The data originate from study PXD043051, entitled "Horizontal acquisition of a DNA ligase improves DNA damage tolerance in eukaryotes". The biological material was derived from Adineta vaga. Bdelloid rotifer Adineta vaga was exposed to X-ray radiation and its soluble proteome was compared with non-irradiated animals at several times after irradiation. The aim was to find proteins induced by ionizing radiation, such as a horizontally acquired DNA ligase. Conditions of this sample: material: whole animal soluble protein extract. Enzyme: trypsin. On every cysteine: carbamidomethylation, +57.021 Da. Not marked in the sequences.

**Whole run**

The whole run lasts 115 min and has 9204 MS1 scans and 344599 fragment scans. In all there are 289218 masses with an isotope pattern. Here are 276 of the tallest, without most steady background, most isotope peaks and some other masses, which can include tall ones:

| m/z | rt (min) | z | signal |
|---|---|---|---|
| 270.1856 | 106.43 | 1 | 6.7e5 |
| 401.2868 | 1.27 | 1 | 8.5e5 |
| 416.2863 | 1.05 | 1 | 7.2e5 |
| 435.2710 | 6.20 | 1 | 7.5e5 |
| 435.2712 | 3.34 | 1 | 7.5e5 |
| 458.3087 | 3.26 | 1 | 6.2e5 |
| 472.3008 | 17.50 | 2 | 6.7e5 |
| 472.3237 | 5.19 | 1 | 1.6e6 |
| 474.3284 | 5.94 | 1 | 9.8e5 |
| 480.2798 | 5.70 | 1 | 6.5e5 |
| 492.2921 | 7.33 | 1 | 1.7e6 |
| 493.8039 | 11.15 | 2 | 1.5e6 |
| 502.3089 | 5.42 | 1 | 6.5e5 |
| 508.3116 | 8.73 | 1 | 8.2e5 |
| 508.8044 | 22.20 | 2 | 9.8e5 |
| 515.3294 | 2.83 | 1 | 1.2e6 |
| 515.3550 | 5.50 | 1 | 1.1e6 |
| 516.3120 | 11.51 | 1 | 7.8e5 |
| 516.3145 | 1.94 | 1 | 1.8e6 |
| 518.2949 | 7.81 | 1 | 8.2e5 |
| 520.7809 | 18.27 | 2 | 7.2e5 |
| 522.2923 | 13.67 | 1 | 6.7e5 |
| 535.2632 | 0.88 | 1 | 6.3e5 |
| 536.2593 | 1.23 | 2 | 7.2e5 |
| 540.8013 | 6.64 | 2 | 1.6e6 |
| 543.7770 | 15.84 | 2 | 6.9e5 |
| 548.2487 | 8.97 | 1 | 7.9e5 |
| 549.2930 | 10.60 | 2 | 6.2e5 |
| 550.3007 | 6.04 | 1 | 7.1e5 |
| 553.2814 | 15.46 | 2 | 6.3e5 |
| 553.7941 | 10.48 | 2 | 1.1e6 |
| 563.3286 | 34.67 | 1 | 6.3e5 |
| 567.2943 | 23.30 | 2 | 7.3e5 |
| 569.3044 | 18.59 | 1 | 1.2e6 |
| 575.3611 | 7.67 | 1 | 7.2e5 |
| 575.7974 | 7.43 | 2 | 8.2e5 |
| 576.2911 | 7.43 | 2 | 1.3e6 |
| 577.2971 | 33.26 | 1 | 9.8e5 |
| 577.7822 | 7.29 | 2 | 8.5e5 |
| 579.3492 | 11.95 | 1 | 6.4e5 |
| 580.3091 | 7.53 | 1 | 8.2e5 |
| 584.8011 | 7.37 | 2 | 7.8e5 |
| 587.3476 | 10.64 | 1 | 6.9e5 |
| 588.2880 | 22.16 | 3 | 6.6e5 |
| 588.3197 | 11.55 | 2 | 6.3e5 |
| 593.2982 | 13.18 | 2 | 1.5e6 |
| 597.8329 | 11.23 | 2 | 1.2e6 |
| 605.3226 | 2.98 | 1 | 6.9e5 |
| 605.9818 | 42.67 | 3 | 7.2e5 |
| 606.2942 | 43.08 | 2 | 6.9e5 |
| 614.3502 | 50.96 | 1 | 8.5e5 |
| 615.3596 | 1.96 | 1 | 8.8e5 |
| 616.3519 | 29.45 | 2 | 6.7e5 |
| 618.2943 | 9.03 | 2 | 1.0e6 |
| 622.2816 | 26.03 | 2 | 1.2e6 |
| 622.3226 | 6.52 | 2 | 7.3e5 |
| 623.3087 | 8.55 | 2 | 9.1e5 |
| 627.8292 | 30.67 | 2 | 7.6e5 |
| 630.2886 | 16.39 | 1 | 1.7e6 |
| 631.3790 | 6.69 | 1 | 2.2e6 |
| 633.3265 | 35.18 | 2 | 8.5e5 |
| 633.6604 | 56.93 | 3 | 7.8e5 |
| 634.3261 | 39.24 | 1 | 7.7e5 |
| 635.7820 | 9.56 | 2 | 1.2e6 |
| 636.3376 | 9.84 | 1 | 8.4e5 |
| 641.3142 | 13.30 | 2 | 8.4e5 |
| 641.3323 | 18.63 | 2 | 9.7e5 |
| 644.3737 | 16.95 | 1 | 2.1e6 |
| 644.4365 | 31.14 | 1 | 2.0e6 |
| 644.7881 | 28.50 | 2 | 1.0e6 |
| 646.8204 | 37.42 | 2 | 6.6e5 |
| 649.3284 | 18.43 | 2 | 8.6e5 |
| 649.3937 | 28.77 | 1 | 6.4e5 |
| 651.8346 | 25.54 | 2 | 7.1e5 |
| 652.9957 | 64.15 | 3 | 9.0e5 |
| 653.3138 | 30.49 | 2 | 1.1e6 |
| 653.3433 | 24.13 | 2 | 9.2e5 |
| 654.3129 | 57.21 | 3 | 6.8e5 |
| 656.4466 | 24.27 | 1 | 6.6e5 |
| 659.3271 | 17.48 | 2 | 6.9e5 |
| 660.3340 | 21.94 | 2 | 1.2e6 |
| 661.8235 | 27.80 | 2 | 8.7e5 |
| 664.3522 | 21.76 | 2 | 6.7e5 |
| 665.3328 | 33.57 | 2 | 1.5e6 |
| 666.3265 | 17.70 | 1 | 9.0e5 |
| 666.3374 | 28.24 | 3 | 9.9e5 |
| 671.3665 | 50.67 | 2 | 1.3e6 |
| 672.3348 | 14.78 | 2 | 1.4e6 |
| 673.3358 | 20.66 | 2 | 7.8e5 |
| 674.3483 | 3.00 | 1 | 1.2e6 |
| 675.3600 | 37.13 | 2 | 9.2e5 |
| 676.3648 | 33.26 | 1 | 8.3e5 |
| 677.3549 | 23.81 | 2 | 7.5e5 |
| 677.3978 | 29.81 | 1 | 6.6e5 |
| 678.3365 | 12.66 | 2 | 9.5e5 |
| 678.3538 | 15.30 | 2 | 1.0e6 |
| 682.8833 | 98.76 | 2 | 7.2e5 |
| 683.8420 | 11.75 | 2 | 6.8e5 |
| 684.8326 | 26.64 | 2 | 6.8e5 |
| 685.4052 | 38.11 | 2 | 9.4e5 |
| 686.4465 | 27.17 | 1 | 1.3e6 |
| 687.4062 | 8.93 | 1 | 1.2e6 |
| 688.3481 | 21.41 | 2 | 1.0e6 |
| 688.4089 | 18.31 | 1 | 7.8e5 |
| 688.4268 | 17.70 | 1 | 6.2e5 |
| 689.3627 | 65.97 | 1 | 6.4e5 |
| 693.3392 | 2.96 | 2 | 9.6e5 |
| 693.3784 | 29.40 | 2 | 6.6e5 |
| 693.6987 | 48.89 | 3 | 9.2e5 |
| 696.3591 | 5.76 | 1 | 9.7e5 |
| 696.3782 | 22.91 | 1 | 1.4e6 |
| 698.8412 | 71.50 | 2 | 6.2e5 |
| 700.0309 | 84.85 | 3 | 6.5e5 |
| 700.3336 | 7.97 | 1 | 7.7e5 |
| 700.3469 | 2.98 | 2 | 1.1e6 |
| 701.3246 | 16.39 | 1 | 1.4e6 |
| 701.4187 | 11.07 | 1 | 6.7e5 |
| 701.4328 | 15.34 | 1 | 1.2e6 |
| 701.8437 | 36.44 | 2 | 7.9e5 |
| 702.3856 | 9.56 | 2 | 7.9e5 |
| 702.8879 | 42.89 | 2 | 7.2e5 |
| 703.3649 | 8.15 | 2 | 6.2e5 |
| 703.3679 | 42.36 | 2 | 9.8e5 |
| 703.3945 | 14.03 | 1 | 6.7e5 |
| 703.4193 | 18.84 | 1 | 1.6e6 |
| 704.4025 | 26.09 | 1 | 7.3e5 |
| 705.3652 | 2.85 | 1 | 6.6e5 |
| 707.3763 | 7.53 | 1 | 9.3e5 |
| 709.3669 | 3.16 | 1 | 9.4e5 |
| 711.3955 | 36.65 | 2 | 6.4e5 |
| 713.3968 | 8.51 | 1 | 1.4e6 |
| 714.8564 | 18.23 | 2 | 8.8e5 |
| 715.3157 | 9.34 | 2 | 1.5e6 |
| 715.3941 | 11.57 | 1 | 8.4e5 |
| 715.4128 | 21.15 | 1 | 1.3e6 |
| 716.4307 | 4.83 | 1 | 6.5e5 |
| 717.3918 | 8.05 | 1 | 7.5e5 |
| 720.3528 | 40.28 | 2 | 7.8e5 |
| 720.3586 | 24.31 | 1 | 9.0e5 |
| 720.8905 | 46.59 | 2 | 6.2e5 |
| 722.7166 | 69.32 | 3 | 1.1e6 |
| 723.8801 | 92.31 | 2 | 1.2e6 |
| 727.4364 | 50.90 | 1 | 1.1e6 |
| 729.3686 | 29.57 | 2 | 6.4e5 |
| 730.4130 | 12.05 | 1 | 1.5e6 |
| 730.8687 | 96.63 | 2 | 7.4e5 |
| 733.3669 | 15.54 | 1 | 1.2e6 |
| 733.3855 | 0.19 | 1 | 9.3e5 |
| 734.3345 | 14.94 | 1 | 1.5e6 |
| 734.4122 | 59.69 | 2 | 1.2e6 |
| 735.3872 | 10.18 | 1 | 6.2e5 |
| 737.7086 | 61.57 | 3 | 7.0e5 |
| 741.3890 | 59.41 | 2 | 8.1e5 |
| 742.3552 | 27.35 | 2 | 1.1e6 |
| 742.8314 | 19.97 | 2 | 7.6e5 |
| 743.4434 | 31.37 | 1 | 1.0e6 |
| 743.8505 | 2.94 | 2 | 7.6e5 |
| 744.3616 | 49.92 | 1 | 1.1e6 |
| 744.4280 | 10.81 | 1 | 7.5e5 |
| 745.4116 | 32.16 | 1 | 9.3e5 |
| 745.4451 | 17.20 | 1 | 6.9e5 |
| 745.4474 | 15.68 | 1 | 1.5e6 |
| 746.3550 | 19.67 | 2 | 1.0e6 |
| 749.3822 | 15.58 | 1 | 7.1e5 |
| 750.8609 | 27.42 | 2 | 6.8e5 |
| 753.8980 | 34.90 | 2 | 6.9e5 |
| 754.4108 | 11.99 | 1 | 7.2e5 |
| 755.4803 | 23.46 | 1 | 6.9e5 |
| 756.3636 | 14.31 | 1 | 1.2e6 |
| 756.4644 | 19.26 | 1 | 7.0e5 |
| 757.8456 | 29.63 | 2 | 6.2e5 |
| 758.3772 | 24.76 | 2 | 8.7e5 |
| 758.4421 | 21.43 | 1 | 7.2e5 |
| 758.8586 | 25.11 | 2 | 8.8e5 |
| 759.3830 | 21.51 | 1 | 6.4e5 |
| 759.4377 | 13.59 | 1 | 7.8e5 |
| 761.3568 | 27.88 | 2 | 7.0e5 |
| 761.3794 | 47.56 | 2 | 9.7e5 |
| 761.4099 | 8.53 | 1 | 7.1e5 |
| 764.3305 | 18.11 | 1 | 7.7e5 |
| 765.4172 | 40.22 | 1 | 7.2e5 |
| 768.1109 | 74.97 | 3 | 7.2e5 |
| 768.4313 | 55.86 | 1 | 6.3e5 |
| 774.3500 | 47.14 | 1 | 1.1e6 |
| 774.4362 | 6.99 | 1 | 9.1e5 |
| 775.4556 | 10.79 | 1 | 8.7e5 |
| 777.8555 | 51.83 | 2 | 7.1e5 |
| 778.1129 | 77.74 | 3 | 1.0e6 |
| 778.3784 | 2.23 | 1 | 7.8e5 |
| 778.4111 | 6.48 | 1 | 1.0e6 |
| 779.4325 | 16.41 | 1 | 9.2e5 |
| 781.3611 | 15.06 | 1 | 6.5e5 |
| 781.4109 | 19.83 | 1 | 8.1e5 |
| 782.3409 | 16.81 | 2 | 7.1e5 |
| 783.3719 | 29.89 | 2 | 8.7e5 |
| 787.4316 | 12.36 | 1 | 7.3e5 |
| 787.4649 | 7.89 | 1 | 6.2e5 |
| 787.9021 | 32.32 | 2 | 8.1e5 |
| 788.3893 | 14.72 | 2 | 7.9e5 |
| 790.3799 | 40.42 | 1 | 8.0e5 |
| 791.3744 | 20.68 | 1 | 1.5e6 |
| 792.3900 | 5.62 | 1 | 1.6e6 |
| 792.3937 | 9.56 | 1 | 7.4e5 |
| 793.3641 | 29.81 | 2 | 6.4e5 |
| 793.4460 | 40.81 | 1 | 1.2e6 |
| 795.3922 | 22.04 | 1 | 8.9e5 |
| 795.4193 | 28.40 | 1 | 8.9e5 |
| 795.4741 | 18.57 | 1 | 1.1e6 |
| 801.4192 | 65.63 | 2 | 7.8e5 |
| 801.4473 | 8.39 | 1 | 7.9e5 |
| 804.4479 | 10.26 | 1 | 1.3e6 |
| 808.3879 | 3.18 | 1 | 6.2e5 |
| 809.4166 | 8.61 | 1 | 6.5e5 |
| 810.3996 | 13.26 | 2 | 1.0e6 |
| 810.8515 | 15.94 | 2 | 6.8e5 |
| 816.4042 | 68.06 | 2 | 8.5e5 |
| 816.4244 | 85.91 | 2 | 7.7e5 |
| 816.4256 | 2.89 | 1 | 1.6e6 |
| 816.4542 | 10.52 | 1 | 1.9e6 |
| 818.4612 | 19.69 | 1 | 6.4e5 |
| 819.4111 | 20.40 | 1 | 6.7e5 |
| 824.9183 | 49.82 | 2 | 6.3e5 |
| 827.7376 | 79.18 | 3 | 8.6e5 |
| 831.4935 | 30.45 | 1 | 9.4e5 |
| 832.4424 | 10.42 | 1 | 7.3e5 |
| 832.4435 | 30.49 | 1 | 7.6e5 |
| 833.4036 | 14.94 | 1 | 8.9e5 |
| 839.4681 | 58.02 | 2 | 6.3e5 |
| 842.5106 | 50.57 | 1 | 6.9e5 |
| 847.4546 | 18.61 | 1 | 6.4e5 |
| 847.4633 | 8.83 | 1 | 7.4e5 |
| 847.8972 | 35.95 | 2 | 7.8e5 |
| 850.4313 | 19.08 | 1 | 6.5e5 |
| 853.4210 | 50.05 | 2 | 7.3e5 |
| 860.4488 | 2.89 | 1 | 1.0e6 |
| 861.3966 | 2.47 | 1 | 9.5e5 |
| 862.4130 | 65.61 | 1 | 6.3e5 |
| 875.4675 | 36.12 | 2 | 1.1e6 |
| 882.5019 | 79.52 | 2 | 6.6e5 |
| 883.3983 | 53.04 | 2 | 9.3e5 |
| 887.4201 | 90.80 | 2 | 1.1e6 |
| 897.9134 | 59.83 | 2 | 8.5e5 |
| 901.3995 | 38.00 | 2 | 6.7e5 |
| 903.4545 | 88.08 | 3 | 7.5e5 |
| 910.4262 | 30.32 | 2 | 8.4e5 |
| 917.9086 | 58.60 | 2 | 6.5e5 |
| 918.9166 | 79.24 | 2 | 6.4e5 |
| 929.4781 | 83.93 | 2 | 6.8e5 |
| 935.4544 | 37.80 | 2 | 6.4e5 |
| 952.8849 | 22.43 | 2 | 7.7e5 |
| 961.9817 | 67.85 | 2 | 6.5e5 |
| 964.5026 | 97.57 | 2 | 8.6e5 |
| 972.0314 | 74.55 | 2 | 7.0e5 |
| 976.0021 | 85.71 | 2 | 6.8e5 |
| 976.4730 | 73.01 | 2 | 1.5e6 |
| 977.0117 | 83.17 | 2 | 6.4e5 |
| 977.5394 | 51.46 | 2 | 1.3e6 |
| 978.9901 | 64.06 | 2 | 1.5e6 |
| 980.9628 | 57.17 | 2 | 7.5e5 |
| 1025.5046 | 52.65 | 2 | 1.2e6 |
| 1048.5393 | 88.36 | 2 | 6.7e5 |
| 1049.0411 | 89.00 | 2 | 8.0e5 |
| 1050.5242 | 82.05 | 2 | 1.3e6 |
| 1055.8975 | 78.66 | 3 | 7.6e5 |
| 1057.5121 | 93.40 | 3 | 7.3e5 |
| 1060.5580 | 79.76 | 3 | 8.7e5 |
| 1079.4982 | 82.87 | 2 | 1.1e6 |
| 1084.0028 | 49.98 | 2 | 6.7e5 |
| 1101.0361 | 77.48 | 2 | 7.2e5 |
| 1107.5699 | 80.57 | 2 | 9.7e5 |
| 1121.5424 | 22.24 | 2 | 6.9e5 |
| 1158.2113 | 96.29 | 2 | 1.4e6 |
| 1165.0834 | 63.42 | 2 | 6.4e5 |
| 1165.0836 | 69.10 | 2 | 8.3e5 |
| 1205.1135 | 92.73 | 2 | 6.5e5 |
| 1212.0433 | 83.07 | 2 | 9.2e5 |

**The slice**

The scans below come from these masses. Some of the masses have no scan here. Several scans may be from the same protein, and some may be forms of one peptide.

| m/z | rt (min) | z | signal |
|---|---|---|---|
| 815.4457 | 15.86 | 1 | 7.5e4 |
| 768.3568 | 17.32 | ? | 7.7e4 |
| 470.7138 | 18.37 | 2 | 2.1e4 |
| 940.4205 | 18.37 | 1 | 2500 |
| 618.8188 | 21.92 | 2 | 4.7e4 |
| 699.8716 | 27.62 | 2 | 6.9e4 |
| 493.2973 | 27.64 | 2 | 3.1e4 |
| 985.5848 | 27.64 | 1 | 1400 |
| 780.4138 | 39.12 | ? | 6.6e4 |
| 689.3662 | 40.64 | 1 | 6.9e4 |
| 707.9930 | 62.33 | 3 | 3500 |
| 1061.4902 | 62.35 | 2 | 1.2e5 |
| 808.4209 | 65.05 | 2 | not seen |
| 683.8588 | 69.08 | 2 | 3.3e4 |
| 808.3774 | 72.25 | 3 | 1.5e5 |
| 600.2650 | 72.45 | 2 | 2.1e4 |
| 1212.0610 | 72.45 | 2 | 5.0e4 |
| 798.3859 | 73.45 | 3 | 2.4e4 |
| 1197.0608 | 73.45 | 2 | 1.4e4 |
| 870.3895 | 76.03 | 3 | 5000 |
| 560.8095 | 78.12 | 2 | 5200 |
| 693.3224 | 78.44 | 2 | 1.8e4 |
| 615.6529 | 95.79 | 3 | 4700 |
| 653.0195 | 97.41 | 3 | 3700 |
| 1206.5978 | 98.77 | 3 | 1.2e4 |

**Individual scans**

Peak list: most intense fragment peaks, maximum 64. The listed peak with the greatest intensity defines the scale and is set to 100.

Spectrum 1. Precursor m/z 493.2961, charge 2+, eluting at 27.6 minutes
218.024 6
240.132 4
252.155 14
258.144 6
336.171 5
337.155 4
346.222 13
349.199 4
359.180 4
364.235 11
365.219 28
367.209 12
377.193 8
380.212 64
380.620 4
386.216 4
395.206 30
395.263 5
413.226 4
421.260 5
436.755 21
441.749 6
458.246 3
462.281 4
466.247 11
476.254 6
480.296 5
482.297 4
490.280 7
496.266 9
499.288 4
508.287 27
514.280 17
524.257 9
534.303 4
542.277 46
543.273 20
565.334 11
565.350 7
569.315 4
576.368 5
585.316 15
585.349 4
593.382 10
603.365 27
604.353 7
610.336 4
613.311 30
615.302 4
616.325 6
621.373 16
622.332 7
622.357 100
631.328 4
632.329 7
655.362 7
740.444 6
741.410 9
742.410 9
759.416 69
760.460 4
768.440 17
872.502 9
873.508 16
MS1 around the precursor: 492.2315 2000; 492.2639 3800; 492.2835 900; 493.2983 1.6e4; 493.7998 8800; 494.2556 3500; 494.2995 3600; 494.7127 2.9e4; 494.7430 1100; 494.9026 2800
Peptide call: LLHGSIFAK (99%)
Source protein: DNA sliding clamp PCNA (EDS130_LOCUS6262, A0A813ULV6, Adineta ricciae)
Ion assignments:
622.357 → y6
759.416 → y7
380.212 → y7(2+)
395.206 → internal-LHGS
365.219 → y3
603.365 → b6-H2O
508.287 → b5
436.755 → y8(2+)
768.440 → b7
621.373 → b6
346.222 → b3-H2O
364.235 → b3
565.334 → y5
593.382 → a6
872.502 → y8
741.410 → y7-H2O
490.280 → b5-H2O
740.444 → a7
258.144 → internal-GSI
480.296 → a5
421.260 → b4

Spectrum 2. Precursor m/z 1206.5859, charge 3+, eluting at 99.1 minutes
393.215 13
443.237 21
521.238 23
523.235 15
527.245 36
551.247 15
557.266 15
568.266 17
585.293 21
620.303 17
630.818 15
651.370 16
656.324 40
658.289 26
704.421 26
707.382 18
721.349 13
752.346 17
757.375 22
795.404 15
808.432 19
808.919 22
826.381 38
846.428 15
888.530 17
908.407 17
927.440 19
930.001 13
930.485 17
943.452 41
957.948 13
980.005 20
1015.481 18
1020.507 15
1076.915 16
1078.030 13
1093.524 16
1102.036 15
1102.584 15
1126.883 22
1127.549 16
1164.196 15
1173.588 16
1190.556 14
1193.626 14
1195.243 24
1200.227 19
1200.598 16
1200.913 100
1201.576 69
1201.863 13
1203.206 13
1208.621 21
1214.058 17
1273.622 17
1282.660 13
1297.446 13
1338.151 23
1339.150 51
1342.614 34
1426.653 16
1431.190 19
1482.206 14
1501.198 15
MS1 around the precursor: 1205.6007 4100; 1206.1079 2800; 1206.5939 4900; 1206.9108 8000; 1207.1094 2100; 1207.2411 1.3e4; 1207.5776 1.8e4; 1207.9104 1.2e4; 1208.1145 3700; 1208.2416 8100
Peptide call: ELVNEATWECSGNGITLQAMDSSHVALVSLVMR (90%)
Source protein: DNA sliding clamp PCNA (EDS130_LOCUS6262, A0A813ULV6, Adineta ricciae)
Ion assignments:
1200.913 → precursor-NH3(3+)
943.452 → b8
656.324 → b6
704.421 → y6
1338.151 → y25(2+)
757.375 → b7
585.293 → b5
1431.190 → y26(2+)
808.432 → y15(2+)
707.382 → y13(2+)
1273.622 → y24(2+)
888.530 → y8
568.266 → b5-NH3
1200.598 → precursor-H2O(3+)
1193.626 → y23(2+)

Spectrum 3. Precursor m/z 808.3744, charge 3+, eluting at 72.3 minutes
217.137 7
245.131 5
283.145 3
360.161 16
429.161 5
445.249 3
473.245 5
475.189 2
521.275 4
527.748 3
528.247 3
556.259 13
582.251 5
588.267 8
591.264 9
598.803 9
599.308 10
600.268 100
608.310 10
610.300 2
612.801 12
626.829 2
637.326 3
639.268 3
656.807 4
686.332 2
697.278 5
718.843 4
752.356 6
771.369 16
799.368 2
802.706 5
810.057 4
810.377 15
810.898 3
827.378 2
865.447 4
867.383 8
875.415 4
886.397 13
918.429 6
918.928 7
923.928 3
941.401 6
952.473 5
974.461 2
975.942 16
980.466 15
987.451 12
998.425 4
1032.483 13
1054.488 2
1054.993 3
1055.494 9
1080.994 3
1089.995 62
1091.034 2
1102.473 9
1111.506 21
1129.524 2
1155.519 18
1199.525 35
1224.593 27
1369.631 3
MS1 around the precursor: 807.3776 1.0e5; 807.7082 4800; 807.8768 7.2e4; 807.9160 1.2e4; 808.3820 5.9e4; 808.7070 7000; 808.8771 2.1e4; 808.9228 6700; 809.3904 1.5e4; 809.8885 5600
Peptide call: LMDLDSEHLGIPDTDYSCTIK (99%)
Source protein: DNA sliding clamp PCNA (EDS130_LOCUS6262, A0A813ULV6, Adineta ricciae)
Ion assignments:
600.268 → y10(2+)
1089.995 → y19(2+)
1199.525 → y10
1224.593 → b11
1111.506 → b10
1155.519 → y20(2+)
360.161 → b3
975.942 → y17(2+)
771.369 → y6
886.397 → y7
556.259 → b10(2+)
1032.483 → y18(2+)
612.801 → b11(2+)
987.451 → y8
608.310 → y5
591.264 → y10-H2O(2+)
1102.473 → y9
588.267 → b5
217.137 → a2
918.928 → y16(2+) M+1
941.401 → b8
918.429 → y16(2+)
245.131 → b2
802.706 → precursor-NH3(3+)
473.245 → b4
429.161 → internal-PDTD
521.275 → y4
656.807 → y11(2+)
718.843 → b13(2+)
1080.994 → y19-H2O(2+)
1369.631 → y12
528.247 → b9(2+) M+1
527.748 → b9(2+)
445.249 → a4
475.189 → internal-MDLD
1054.488 → b9

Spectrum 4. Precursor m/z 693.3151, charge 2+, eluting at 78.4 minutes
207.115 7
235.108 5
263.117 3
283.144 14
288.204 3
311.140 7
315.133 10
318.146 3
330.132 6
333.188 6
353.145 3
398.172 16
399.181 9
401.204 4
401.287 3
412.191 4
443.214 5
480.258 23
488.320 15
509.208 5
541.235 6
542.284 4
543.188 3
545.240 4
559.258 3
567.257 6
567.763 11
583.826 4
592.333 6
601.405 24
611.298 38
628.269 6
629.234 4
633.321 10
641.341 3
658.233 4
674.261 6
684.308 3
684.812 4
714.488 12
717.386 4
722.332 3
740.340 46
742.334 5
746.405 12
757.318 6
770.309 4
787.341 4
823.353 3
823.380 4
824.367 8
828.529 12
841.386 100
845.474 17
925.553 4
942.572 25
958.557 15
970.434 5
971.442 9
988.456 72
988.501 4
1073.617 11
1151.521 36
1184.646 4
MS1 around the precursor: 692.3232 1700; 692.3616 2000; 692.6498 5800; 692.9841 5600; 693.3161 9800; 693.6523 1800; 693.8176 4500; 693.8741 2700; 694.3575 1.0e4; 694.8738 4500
Peptide call: SFYFTEMFTGR (99%)
Source protein: EF-hand domain-containing protein (EDS130_LOCUS14446, A0A813YSV8, Adineta ricciae)
Ion assignments:
841.386 → y7
988.456 → y8
740.340 → y6
611.298 → y5
1151.521 → y9
480.258 → y4
398.172 → b3
283.144 → internal-FY-CO
824.367 → y7-NH3
207.115 → a2
311.140 → internal-FY
757.318 → b6-H2O
567.257 → y9-H2O(2+)
333.188 → y3
509.208 → internal-FTEM
235.108 → b2
823.380 → y7-H2O
412.191 → y7-H2O(2+)
684.812 → precursor-H2O(2+) M+1
545.240 → b4
684.308 → precursor-H2O(2+)
722.332 → y6-H2O
559.258 → internal-FYFT
Probable second peptide in the scan: VDDVLVLLESER/2 at m/z 693.88, with b3 330.132, b5 542.284, y5 633.321, y6 746.405, y7 845.474, y8 958.557

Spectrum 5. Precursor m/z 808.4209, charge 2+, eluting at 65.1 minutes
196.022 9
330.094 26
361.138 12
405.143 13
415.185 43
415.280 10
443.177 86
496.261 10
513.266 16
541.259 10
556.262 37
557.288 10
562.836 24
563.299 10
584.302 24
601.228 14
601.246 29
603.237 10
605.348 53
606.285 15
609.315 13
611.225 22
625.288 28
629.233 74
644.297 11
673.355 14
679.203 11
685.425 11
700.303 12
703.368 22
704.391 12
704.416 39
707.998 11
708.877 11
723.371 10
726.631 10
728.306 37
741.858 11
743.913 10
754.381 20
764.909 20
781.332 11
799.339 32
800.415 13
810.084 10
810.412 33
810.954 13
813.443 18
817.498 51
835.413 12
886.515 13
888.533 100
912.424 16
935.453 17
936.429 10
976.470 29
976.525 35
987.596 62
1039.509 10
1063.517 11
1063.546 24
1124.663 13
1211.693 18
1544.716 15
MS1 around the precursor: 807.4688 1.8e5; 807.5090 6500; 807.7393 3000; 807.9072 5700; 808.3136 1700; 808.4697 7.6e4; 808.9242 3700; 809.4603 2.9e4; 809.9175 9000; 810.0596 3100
Peptide call: AMDSSHVALVSLVMR (99%)
Source protein: DNA sliding clamp PCNA (EDS130_LOCUS6262, A0A813ULV6, Adineta ricciae)
Ion assignments:
888.533 → y8
629.233 → b6
987.596 → y9
605.348 → y5
817.498 → y7
704.416 → y6
728.306 → b7
799.339 → b8
562.836 → y10(2+)
611.225 → b6-H2O
1211.693 → y11
912.424 → b9
1124.663 → y10
405.143 → b4
781.332 → b8-H2O

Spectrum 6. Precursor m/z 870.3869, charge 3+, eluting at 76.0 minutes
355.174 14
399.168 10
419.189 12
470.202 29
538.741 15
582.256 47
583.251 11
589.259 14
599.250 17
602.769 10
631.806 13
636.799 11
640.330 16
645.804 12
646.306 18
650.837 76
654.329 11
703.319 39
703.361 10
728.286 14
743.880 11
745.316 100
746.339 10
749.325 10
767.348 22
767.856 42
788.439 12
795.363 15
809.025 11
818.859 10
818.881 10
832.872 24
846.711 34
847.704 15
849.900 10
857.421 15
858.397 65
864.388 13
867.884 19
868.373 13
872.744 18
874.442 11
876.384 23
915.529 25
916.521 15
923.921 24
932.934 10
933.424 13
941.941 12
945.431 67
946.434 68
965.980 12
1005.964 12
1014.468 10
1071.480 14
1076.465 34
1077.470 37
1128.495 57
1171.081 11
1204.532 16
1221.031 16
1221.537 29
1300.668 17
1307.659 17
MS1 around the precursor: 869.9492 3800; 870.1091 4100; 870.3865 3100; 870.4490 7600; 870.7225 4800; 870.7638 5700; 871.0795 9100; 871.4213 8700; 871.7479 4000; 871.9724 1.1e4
Peptide call: APWDEEGKYTLDQMSIYYEDR (99%)
Source protein: Cns1/TTC4 wheel domain-containing protein (EDS130_LOCUS7776, A0A813X4Z3, Adineta ricciae)
Ion assignments:
745.316 → y5
946.434 → y7 M+1
945.431 → y7
858.397 → y6
582.256 → y4
703.319 → b12(2+)
1077.470 → b9 M+1
1076.465 → b9
846.711 → y20(3+)
1221.537 → y19(2+) M+1
470.202 → b4
923.921 → b16-H2O(2+)
832.872 → b14(2+)
876.384 → b15(2+)
767.348 → b13(2+)
867.884 → b15-NH3(2+)
646.306 → b11(2+) M+1
599.250 → b5
1221.031 → y19(2+)
1204.532 → y9
538.741 → b9(2+)
589.259 → b10(2+)
728.286 → b6
355.174 → b3
864.388 → precursor-H2O(3+)
419.189 → y3
645.804 → b11(2+)
1005.964 → y16(2+)
636.799 → b11-H2O(2+)
399.168 → internal-PWD
932.934 → b16(2+)
1014.468 → b17(2+)
602.769 → y9(2+)

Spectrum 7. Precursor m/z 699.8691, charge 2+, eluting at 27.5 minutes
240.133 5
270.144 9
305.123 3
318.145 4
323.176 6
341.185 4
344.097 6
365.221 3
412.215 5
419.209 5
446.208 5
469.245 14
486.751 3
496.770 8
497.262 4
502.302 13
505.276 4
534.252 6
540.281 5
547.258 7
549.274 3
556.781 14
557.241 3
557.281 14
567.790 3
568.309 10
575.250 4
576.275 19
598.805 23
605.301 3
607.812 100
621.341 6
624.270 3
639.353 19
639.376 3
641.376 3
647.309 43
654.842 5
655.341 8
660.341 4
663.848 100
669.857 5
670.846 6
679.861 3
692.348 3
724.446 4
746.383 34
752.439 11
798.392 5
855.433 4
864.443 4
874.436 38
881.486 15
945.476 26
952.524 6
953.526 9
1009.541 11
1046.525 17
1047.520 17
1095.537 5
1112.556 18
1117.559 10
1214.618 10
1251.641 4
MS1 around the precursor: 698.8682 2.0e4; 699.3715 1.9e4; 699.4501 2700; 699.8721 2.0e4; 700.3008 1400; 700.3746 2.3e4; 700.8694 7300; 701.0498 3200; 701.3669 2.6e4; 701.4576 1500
Peptide call: ALPATAQVASQEGR (99%)
Source protein: EF-hand domain-containing protein (EDS130_LOCUS14446, A0A813YSV8, Adineta ricciae)
Ion assignments:
607.812 → y12(2+)
647.309 → y6
874.436 → y8
746.383 → y7
945.476 → y9
598.805 → y12-H2O(2+)
576.275 → y5
1047.520 → y10 M+1
1046.525 → y10
469.245 → internal-PATAQ
752.439 → b8
568.309 → internal-PATAQV
1117.559 → y11
1214.618 → y12
270.144 → internal-PAT
655.341 → y13-H2O(2+)
341.185 → internal-PATA

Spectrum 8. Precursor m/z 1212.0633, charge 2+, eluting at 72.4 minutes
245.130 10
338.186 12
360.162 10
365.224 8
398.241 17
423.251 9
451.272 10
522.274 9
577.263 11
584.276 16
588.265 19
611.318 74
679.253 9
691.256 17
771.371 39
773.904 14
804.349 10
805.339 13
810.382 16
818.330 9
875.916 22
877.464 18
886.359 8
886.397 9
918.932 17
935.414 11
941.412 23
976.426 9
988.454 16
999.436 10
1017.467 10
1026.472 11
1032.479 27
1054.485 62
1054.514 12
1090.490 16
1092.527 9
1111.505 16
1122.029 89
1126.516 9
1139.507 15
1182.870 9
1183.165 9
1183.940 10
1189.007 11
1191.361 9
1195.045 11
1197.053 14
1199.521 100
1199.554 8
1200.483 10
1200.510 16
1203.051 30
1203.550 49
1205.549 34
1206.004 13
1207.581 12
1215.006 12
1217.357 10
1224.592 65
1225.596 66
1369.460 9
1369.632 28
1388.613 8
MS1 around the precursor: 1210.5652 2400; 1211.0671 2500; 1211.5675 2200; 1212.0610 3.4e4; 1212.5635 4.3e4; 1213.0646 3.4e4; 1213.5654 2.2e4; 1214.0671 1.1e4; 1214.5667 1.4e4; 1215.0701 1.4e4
The same neutral mass as scan 3, in a different charge state and at about the same time. Shared peaks include scan 3's b9, b10, b11, y6, y7, y10, y12 and y18(2+).
Peptide call: LMDLDSEHLGIPDTDYSCTIK (99%)
Source protein: DNA sliding clamp PCNA (EDS130_LOCUS6262, A0A813ULV6, Adineta ricciae)
Ion assignments:
1199.521 → y10
1225.596 → b11 M+1
1224.592 → b11
1054.485 → b9
1203.550 → precursor-NH3(2+)
771.371 → y6
1203.051 → precursor-H2O(2+)
1369.632 → y12
1032.479 → y18(2+)
941.412 → b8
588.265 → b5
810.382 → y14(2+)
1111.505 → b10
804.349 → b7
245.130 → b2
360.162 → b3
679.253 → internal-PDTDYS
886.397 → y7

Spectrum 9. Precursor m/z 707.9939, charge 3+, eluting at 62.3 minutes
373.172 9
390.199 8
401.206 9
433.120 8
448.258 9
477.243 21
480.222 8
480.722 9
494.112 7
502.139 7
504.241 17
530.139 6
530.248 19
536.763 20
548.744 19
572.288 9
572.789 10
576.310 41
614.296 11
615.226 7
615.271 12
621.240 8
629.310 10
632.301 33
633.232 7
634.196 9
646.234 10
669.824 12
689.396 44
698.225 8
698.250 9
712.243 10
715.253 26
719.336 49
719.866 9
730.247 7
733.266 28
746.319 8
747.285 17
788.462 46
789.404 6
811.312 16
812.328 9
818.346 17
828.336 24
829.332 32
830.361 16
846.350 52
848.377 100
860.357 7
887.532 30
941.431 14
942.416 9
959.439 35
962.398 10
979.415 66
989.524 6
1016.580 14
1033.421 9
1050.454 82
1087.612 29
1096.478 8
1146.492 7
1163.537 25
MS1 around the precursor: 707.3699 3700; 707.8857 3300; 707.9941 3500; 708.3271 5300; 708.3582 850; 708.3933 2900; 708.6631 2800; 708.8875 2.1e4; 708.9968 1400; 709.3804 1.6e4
Peptide call: VNDDSDSIIIAMESQNQDK (99%)
Source protein: DNA sliding clamp PCNA (EDS130_LOCUS6262, A0A813ULV6, Adineta ricciae)
Ion assignments:
848.377 → y7
1050.454 → y9
979.415 → y8
846.350 → b8
719.336 → y6
959.439 → b9
632.301 → y5
733.266 → b7
715.253 → b7-H2O
1163.537 → y10
828.336 → b8-H2O
504.241 → y4
830.361 → y7-H2O
941.431 → b9-H2O
615.271 → y5-NH3
614.296 → y5-H2O
646.234 → b6
962.398 → y8-NH3
373.172 → y3-NH3
942.416 → b9-NH3
1033.421 → y9-NH3
390.199 → y3
433.120 → internal-DDSD
Probable second peptide in the scan: TDIAEVVLVGGSTR/2 at m/z 708.89, with b4 401.206, y5 477.243, b5 530.248, y6 576.310, y7 689.396, y8 788.462, y9 887.532, y10 1016.580, y11 1087.612

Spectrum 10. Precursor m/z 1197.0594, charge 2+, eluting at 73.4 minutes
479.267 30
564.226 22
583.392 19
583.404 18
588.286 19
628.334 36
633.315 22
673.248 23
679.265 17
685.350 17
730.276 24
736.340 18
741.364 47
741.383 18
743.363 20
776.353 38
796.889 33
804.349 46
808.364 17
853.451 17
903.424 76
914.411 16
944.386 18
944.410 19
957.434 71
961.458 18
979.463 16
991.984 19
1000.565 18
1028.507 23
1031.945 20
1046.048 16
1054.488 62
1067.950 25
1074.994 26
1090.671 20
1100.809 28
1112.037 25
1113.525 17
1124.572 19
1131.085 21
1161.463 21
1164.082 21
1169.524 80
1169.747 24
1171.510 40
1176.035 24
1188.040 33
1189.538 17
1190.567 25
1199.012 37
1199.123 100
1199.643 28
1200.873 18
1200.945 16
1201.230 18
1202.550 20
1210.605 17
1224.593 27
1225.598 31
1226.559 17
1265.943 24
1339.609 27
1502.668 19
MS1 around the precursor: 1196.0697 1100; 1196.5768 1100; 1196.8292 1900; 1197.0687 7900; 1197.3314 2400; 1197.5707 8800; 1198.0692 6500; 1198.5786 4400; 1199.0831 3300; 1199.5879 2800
Peptide call: LMDLDSEHLGIPDTDYSCAIK (90%)
Source protein: a variant or close relative of DNA sliding clamp PCNA (EDS130_LOCUS6262, A0A813ULV6, Adineta ricciae)
Ion assignments:
1169.524 → y10
903.424 → y16(2+)
957.434 → y8
1054.488 → b9
741.364 → y6
804.349 → b7
776.353 → a7
1188.040 → precursor-H2O(2+)
1225.598 → b11 M+1
1339.609 → y12
1224.593 → b11
1074.994 → y19(2+)
1031.945 → b18(2+)

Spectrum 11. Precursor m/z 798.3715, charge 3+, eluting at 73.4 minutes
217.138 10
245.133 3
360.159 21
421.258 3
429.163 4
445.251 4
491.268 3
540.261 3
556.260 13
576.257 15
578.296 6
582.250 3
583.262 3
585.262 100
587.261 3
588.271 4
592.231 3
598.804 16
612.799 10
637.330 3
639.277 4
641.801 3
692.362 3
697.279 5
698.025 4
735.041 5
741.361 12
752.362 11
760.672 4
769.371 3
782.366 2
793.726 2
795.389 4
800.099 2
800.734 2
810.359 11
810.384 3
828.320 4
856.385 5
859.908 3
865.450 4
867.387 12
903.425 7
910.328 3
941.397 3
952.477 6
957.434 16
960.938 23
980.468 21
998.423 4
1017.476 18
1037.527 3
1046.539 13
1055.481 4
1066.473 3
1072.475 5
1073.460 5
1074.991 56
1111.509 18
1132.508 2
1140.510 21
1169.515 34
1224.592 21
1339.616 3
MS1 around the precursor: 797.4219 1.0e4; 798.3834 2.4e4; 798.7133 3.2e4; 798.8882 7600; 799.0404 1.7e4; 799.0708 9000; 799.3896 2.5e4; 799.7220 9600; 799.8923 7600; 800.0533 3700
Same neutral mass as scan 10, in a different charge state and at about the same time. Recurring here: scan 10's b11, y6, y8, y10, y12, y16(2+) and y19(2+).
Peptide call: LMDLDSEHLGIPDTDYSCAIK (99%)
Source protein: a variant or close relative of DNA sliding clamp PCNA (EDS130_LOCUS6262, A0A813ULV6, Adineta ricciae)
Ion assignments:
585.262 → y10(2+)
1074.991 → y19(2+)
1169.515 → y10
960.938 → y17(2+)
360.159 → b3
1140.510 → y20(2+)
1224.592 → b11
1111.509 → b10
1017.476 → y18(2+)
957.434 → y8
576.257 → y10-H2O(2+)
556.260 → b10(2+)
741.361 → y6
612.799 → b11(2+)
217.138 → a2
903.425 → y16(2+)
578.296 → y5
856.385 → y7
1072.475 → y9
795.389 → y14(2+)
429.163 → internal-PDTD
760.672 → y20(3+)
588.271 → b5
1066.473 → y19-NH3(2+)
941.397 → b8
1339.616 → y12
245.133 → b2
859.908 → y15(2+)
491.268 → y4
421.258 → internal-HLGI
769.371 → b14(2+)
641.801 → y11(2+)

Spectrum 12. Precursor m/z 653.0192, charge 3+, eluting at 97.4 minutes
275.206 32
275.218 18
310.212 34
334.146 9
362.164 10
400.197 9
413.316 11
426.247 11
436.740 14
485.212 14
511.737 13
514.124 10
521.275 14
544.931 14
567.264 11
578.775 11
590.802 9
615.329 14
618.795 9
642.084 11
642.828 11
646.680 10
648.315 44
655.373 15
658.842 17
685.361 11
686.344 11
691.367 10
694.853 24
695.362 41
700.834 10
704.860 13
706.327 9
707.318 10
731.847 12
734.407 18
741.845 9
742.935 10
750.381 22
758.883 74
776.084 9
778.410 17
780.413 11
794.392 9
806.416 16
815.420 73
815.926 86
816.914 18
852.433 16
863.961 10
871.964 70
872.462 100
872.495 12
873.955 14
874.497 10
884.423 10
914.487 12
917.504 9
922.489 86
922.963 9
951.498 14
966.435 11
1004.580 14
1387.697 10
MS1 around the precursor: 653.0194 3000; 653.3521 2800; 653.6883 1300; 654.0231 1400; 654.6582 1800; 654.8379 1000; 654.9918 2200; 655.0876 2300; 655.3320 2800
Peptide call: ITLIEALDHVLSMMDKK (99%)
Source protein: EF-hand domain-containing protein (EDS130_LOCUS14446, A0A813YSV8, Adineta ricciae)
Ion assignments:
872.462 → y15(2+) M+1
815.926 → y14(2+) M+1
922.489 → y16(2+)
758.883 → y13(2+)
815.420 → y14(2+)
871.964 → y15(2+)
310.212 → b3-H2O
275.206 → y2
658.842 → y11(2+)
852.433 → y7
806.416 → y14-H2O(2+)
951.498 → y8
615.329 → y16(3+)
521.275 → y4
685.361 → y12-H2O(2+)
1387.697 → y12

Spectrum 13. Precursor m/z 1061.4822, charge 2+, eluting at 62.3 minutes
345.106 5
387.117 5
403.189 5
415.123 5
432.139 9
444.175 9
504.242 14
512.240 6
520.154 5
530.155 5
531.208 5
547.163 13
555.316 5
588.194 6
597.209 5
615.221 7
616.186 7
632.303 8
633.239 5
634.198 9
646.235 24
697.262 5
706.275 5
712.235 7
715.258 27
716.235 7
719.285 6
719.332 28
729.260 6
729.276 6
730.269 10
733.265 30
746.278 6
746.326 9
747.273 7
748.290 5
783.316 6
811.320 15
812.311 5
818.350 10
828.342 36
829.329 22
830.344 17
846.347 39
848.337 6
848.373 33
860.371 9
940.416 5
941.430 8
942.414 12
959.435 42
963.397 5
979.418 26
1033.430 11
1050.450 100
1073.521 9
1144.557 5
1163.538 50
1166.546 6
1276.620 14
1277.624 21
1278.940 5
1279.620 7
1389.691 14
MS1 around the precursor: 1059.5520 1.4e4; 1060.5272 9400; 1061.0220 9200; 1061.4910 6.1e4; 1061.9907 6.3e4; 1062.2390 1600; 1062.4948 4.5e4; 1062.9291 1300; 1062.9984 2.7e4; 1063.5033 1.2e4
The same neutral mass as scan 9, in a different charge state and at about the same time. The peaks in common include that scan's b9, y4, y5, y6, y7, y8, y9 and y10.
Peptide call: VNDDSDSIIIAMESQNQDK (99%)
Source protein: DNA sliding clamp PCNA (EDS130_LOCUS6262, A0A813ULV6, Adineta ricciae)
Ion assignments:
1050.450 → y9
1163.538 → y10
959.435 → b9
846.347 → b8
828.342 → b8-H2O
848.373 → y7
733.265 → b7
719.332 → y6
715.258 → b7-H2O
979.418 → y8
646.235 → b6
829.329 → b8-NH3
1277.624 → y11 M+1
504.242 → y4
1276.620 → y11
1389.691 → y12
942.414 → b9-NH3
1033.430 → y9-NH3
818.350 → a8
432.139 → internal-NDDS
444.175 → b4
941.430 → b9-H2O
632.303 → y5
716.235 → b7-NH3
531.208 → b5
345.106 → internal-NDD

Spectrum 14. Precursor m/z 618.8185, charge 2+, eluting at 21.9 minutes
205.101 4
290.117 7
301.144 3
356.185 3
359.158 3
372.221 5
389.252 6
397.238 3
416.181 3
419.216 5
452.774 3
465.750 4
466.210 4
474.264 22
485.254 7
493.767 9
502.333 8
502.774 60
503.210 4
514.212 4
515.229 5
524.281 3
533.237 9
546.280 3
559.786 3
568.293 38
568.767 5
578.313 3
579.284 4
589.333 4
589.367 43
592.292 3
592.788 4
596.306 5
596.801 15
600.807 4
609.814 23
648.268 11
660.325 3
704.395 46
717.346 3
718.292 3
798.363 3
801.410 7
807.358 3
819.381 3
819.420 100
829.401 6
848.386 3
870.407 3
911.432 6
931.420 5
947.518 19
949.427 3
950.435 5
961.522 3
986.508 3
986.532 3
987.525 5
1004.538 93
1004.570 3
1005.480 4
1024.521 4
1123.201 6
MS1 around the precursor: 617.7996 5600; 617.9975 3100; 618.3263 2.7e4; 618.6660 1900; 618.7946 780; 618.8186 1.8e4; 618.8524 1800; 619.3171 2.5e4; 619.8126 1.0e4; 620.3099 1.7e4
Peptide call: TMGKDDSLTIR (99%)
Source protein: DNA sliding clamp PCNA (EDS130_LOCUS6262, A0A813ULV6, Adineta ricciae)
Ion assignments:
819.420 → y7
1004.538 → y9
502.774 → y9(2+)
704.395 → y6
589.367 → y5
568.293 → y10(2+)
609.814 → precursor-H2O(2+)
474.264 → y8(2+)
947.518 → y8
648.268 → b6
493.767 → y9-H2O(2+)
533.237 → b5
502.333 → y4
801.410 → y7-H2O
290.117 → b3
389.252 → y3
931.420 → b9-H2O
372.221 → y3-NH3
515.229 → b5-H2O
466.210 → b9-H2O(2+)
205.101 → a2
465.750 → y8-NH3(2+)
416.181 → b8-NH3(2+)
986.532 → y9-H2O
848.386 → b8
949.427 → b9
559.786 → y10-NH3(2+)
359.158 → internal-KDD

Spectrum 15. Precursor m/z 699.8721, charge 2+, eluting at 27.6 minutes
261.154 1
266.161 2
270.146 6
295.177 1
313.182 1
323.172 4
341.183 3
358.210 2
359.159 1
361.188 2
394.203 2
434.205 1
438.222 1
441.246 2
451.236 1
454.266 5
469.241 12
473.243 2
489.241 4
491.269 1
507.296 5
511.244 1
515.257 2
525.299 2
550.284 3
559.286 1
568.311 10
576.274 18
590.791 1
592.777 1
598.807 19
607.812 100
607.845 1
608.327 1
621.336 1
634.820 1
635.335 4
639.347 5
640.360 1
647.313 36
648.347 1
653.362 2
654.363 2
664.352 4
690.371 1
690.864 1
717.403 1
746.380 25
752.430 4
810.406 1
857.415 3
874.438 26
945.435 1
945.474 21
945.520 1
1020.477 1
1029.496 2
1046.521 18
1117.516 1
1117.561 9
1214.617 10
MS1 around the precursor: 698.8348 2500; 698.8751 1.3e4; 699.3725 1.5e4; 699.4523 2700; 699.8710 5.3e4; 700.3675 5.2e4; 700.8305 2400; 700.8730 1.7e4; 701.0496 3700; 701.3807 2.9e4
Same precursor as scan 7 and at about the same time. Recurring here: scan 7's y6, y7, y8, y9, y10, y11, y12 and y12(2+).
Peptide call: ALPATAQVASQEGR (99%)
Source protein: EF-hand domain-containing protein (EDS130_LOCUS14446, A0A813YSV8, Adineta ricciae)
Ion assignments:
607.812 → y12(2+)
647.313 → y6
874.438 → y8
746.380 → y7
945.474 → y9
598.807 → y12-H2O(2+)
1046.521 → y10
576.274 → y5
469.241 → internal-PATAQ
1214.617 → y12
568.311 → internal-PATAQV
1117.561 → y11
270.146 → internal-PAT
507.296 → b6-H2O
454.266 → b5
664.352 → y13(2+)
489.241 → y4
752.430 → b8
857.415 → y8-NH3
341.183 → internal-PATA
550.284 → y11-H2O(2+)
1029.496 → y10-NH3
525.299 → b6
653.362 → b7
473.243 → y9(2+)
515.257 → y10-NH3(2+)
690.864 → precursor-H2O(2+)
559.286 → y11(2+)

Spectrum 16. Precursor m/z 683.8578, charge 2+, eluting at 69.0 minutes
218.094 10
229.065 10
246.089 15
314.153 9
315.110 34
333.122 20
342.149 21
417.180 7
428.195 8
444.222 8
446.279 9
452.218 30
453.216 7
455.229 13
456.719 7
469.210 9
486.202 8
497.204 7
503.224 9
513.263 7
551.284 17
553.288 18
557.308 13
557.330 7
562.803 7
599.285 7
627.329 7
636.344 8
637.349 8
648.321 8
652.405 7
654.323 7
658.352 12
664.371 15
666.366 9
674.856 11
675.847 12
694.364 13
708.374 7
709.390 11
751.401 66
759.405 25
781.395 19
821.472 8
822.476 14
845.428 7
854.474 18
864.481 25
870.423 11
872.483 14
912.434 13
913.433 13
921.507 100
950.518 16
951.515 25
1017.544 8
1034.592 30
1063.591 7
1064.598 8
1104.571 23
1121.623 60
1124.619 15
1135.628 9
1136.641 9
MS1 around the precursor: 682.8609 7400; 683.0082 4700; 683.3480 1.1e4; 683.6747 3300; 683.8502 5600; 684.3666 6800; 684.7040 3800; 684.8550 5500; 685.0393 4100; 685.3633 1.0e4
Peptide call: NMSLGISLVSMSK (99%)
Source protein: DNA sliding clamp PCNA (EDS130_LOCUS6262, A0A813ULV6, Adineta ricciae)
Ion assignments:
921.507 → y9
751.401 → y7
1121.623 → y11
315.110 → b3-H2O
1034.592 → y10
452.218 → y4
864.481 → y8
333.122 → b3
551.284 → y5
246.089 → b2
664.371 → y6
674.856 → precursor-H2O(2+)
218.094 → a2
229.065 → b2-NH3
503.224 → b5
428.195 → b4-H2O
486.202 → b5-NH3
599.285 → b6-NH3

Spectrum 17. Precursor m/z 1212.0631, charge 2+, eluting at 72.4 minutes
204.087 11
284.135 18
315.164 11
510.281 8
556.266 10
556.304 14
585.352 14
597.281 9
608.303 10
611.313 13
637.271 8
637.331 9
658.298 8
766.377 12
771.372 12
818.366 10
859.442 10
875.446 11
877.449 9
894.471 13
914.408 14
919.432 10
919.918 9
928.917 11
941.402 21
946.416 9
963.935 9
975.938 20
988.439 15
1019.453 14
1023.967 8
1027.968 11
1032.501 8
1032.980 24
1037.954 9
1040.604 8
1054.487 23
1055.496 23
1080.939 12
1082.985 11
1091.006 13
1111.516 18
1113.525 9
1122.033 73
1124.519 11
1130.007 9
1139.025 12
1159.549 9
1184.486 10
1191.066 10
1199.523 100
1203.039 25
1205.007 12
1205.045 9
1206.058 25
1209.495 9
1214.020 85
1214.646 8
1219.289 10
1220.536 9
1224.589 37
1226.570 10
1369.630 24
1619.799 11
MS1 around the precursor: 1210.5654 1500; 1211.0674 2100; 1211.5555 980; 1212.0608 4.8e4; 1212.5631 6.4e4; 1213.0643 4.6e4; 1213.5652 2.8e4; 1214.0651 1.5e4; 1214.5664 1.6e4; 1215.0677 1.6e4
Same precursor as scan 8 and at about the same time. Recurring here: scan 8's b8, b9, b10, b11, y6, y10, y12 and y18(2+).
Peptide call: LMDLDSEHLGIPDTDYSCTIK (99%)
Source protein: DNA sliding clamp PCNA (EDS130_LOCUS6262, A0A813ULV6, Adineta ricciae)
Ion assignments:
1199.523 → y10
1224.589 → b11
1203.039 → precursor-H2O(2+)
1369.630 → y12
1054.487 → b9
1055.496 → b9 M+1
941.402 → b8
975.938 → y17(2+)
1111.516 → b10
1139.025 → b20(2+)
771.372 → y6
1619.799 → y14
608.303 → y5
556.266 → b10(2+)
1130.007 → b20-H2O(2+)
1032.501 → y18(2+)
1023.967 → y18-NH3(2+)

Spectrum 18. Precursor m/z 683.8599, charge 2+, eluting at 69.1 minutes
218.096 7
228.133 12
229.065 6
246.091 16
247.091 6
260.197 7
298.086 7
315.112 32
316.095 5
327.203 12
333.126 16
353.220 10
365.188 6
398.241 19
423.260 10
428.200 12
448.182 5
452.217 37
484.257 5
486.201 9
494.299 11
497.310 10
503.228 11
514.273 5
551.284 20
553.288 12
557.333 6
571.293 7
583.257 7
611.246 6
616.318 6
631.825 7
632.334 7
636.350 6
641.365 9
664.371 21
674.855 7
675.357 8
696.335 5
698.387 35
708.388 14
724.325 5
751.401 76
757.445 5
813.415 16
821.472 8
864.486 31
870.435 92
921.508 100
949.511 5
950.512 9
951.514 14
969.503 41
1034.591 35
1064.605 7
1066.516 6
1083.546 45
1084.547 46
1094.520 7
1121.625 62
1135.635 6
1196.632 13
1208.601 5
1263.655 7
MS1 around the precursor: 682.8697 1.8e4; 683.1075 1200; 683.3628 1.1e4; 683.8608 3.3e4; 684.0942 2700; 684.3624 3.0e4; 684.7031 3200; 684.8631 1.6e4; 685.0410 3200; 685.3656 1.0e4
The same precursor as scan 16 and at about the same time. Recurring here: that scan's y4, y5, y6, y7, y8, y9, y10 and y11.
Peptide call: NMSLGISLVSMSK (99%)
Source protein: DNA sliding clamp PCNA (EDS130_LOCUS6262, A0A813ULV6, Adineta ricciae)
Ion assignments:
921.508 → y9
751.401 → y7
1121.625 → y11
452.217 → y4
1034.591 → y10
315.112 → b3-H2O
864.486 → y8
664.371 → y6
551.284 → y5
333.126 → b3
246.091 → b2
428.200 → b4-H2O
503.228 → b5
486.201 → b5-NH3
675.357 → precursor-H2O(2+) M+1
674.855 → precursor-H2O(2+)
218.096 → a2
365.188 → y3
616.318 → b6
229.065 → b2-NH3
316.095 → b3-NH3

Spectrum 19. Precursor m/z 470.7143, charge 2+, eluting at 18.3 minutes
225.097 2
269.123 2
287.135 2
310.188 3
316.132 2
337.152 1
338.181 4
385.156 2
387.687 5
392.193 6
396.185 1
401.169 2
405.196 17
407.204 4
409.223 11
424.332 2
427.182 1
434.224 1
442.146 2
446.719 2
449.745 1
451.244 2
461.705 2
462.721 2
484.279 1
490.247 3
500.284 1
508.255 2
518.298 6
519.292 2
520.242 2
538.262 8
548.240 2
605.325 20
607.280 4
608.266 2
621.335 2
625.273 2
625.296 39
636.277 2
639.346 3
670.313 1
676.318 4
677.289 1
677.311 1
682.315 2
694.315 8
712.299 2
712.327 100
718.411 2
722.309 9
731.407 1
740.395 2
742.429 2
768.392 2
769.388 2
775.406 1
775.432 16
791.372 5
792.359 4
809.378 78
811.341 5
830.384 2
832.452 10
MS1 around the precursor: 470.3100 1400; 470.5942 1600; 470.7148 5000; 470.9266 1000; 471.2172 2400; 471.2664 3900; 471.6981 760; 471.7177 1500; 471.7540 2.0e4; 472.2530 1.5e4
Peptide call: MPSSEFSR (99%)
Source protein: DNA sliding clamp PCNA (EDS130_LOCUS6262, A0A813ULV6, Adineta ricciae)
Ion assignments:
712.327 → y6
809.378 → y7
625.296 → y5
405.196 → y7(2+)
409.223 → y3
538.262 → y4
694.315 → y6-H2O
392.193 → y3-NH3
791.372 → y7-H2O
607.280 → y5-H2O
792.359 → y7-NH3
608.266 → y5-NH3
385.156 → b4-H2O
461.705 → precursor-H2O(2+)
316.132 → b3
401.169 → internal-PSSE
396.185 → y7-H2O(2+)

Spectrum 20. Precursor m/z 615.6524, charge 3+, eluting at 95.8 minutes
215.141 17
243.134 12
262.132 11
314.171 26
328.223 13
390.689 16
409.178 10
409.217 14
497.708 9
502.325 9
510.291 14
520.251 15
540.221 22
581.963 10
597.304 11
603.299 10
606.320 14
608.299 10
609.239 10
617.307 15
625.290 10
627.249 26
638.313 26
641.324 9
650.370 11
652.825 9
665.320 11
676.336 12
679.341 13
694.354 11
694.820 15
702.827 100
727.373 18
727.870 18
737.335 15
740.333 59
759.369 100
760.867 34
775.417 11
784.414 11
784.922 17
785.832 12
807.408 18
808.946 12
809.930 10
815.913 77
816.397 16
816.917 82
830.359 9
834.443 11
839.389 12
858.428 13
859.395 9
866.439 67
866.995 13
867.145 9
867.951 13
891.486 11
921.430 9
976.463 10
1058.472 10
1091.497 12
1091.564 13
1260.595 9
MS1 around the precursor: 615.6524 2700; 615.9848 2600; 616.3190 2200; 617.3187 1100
Against scan 12, the neutral mass is about 112.10 Da lighter. Shifted by that mass, divided by the ion's charge: that scan's y4 to 409.178 (y3 here), y7 to 740.333 (y6 here), y8 to 839.389 (y7 here), y13(2+) to 702.827 (y12(2+) here), y14(2+) to 759.369 (y13(2+) here).
Peptide call: ITLIEALDHVLSMM[Oxidation]DK (90%) / ITLIEALDHVLSM[Oxidation]MDK (5%)
Positional isomers that this scan does not fully resolve.
Source protein: EF-hand domain-containing protein (EDS130_LOCUS14446, A0A813YSV8, Adineta ricciae)
Ion assignments for the first candidate:
759.369 → y13(2+)
702.827 → y12(2+)
815.913 → y14(2+)
866.439 → y15(2+)
740.333 → y6
314.171 → internal-IEA
638.313 → y11(2+)
627.249 → y5
540.221 → y4
727.870 → y13-CH4SO(2+) M+1
727.373 → y13-CH4SO(2+)
807.408 → y14-NH3(2+)
215.141 → b2
328.223 → b3
839.389 → y7
1091.497 → y9
243.134 → internal-IE
676.336 → y6-CH4SO
834.443 → y15-CH4SO(2+)
976.463 → y8
409.178 → y3
609.239 → y5-H2O

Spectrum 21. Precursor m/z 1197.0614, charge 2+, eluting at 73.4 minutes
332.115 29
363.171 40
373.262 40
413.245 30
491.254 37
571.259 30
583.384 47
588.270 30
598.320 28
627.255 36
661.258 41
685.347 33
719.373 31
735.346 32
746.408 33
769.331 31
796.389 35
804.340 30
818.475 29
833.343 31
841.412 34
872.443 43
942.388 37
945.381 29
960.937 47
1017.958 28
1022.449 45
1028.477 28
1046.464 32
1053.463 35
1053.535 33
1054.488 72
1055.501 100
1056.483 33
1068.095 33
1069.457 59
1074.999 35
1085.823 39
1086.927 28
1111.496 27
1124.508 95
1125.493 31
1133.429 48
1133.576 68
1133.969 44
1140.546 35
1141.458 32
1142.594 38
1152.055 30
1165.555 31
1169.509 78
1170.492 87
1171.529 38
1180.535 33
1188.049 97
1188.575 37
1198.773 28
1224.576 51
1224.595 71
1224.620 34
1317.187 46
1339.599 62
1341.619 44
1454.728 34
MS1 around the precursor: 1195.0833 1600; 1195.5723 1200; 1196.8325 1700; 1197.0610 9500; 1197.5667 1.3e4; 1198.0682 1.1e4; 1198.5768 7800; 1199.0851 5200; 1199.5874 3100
The same precursor as scan 10 and at about the same time. The peaks in common include that scan's b7, b9, b11, y10, y12 and y19(2+).
Peptide call: LMDLDSEHLGIPDTDYSCAIK (90%)
Source protein: a variant or close relative of DNA sliding clamp PCNA (EDS130_LOCUS6262, A0A813ULV6, Adineta ricciae)
Ion assignments:
1188.049 → precursor-H2O(2+)
1169.509 → y10
1054.488 → b9
1224.595 → b11
1339.599 → y12
960.937 → y17(2+)
1074.999 → y19(2+)
804.340 → b7
588.270 → b5
1111.496 → b10

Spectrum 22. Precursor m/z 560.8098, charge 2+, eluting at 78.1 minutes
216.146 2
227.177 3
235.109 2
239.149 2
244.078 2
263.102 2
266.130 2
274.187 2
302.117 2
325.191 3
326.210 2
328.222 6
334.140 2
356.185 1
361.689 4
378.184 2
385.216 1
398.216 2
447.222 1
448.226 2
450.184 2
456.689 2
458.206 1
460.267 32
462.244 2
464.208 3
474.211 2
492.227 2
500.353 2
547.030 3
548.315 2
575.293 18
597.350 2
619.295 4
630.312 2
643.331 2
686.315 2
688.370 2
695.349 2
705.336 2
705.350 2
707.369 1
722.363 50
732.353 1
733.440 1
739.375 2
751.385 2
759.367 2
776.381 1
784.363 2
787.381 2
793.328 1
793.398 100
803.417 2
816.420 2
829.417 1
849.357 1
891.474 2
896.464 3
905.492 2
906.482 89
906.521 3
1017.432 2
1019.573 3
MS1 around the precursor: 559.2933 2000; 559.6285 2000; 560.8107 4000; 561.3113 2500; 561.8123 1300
Peptide call: TLLAFDWVR (99%)
Source protein: EF-hand domain-containing protein (EDS130_LOCUS14446, A0A813YSV8, Adineta ricciae)
Ion assignments:
793.398 → y6
906.482 → y7
722.363 → y5
460.267 → y3
575.293 → y4
328.222 → b3
361.689 → y5(2+)
1019.573 → y8
227.177 → internal-LL
274.187 → y2
705.336 → y5-NH3
235.109 → internal-FD-CO
263.102 → internal-FD
334.140 → internal-AFD
776.381 → y6-NH3
447.222 → internal-LAFD
829.417 → b7-H2O

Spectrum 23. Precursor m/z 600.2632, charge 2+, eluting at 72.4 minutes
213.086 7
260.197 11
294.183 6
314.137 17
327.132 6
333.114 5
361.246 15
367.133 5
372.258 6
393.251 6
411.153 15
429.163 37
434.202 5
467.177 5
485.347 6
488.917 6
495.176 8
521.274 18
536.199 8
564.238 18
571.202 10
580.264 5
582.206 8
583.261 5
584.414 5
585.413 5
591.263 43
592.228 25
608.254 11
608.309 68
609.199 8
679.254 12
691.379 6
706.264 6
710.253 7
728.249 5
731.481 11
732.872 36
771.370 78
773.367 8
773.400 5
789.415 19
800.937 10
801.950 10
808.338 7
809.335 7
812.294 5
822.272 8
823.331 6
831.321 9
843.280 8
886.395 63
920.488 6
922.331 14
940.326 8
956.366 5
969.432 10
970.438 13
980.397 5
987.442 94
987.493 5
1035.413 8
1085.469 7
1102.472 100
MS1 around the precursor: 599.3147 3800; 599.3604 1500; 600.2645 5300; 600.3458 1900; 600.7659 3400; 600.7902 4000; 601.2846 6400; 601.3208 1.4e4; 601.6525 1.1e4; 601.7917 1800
Against scan 3, this peptide measures about 1223.59 Da lighter. Recurring here: scan 3's y4, y5, y6, y7, y8 and y9.
Peptide call: PDTDYSCTIK (99%)
Source protein: DNA sliding clamp PCNA (EDS130_LOCUS6262, A0A813ULV6, Adineta ricciae)
Ion assignments:
1102.472 → y9
987.442 → y8
771.370 → y6
608.309 → y5
886.395 → y7
591.263 → precursor-H2O(2+)
429.163 → b4
592.228 → b5
521.274 → y4
314.137 → b3
361.246 → y3
411.153 → b4-H2O
922.331 → b8-H2O
970.438 → y8-NH3
679.254 → b6
260.197 → y2
969.432 → y8-H2O
940.326 → b8
1035.413 → b9-H2O
213.086 → b2
467.177 → internal-TDYS

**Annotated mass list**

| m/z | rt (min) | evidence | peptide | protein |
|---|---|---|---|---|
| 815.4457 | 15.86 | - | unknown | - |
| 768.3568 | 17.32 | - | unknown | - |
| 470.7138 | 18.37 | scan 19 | MPSSEFSR | DNA sliding clamp PCNA (A0A813ULV6) |
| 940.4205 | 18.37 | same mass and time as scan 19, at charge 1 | MPSSEFSR | DNA sliding clamp PCNA (A0A813ULV6) |
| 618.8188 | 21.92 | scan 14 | TMGKDDSLTIR | DNA sliding clamp PCNA (A0A813ULV6) |
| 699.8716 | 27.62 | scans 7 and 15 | ALPATAQVASQEGR | EF-hand domain-containing protein (A0A813YSV8) |
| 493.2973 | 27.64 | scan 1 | LLHGSIFAK | DNA sliding clamp PCNA (A0A813ULV6) |
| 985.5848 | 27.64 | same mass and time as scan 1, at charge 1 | LLHGSIFAK | DNA sliding clamp PCNA (A0A813ULV6) |
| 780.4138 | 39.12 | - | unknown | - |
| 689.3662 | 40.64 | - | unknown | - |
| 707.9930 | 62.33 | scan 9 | VNDDSDSIIIAMESQNQDK | DNA sliding clamp PCNA (A0A813ULV6) |
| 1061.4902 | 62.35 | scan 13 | VNDDSDSIIIAMESQNQDK | DNA sliding clamp PCNA (A0A813ULV6) |
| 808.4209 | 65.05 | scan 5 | AMDSSHVALVSLVMR | DNA sliding clamp PCNA (A0A813ULV6) |
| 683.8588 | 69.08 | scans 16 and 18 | NMSLGISLVSMSK | DNA sliding clamp PCNA (A0A813ULV6) |
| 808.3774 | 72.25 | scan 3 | LMDLDSEHLGIPDTDYSCTIK | DNA sliding clamp PCNA (A0A813ULV6) |
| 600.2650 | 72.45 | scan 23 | PDTDYSCTIK | DNA sliding clamp PCNA (A0A813ULV6) |
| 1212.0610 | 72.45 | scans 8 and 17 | LMDLDSEHLGIPDTDYSCTIK | DNA sliding clamp PCNA (A0A813ULV6) |
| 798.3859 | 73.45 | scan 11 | LMDLDSEHLGIPDTDYSCAIK | a variant or close relative of DNA sliding clamp PCNA (A0A813ULV6) |
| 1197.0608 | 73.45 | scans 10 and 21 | LMDLDSEHLGIPDTDYSCAIK | a variant or close relative of DNA sliding clamp PCNA (A0A813ULV6) |
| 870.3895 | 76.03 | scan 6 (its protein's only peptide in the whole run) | APWDEEGKYTLDQMSIYYEDR | Cns1/TTC4 wheel domain-containing protein (A0A813X4Z3) (rests on one peptide) |
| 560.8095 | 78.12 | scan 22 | TLLAFDWVR | EF-hand domain-containing protein (A0A813YSV8) |
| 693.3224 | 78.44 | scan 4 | SFYFTEMFTGR | EF-hand domain-containing protein (A0A813YSV8) |
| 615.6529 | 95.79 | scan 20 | ITLIEALDHVLSMM[Oxidation]DK (site uncertain) | EF-hand domain-containing protein (A0A813YSV8) |
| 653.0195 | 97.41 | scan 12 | ITLIEALDHVLSMMDKK | EF-hand domain-containing protein (A0A813YSV8) |
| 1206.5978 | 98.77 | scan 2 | ELVNEATWECSGNGITLQAMDSSHVALVSLVMR | DNA sliding clamp PCNA (A0A813ULV6) |

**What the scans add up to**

- Scans 1, 2, 3, 5, 8, 9, 10, 11, 13, 14, 16, 17, 18, 19, 21 and 23: 10 peptides of DNA sliding clamp PCNA (EDS130_LOCUS6262, A0A813ULV6, Adineta ricciae) or of its close relatives.
- Scans 4, 7, 12, 15, 20 and 22: 5 peptides of EF-hand domain-containing protein (EDS130_LOCUS14446, A0A813YSV8, Adineta ricciae). These scans cover residues 327-343, 529-542, 613-623 and 626-634 of its 645 residues.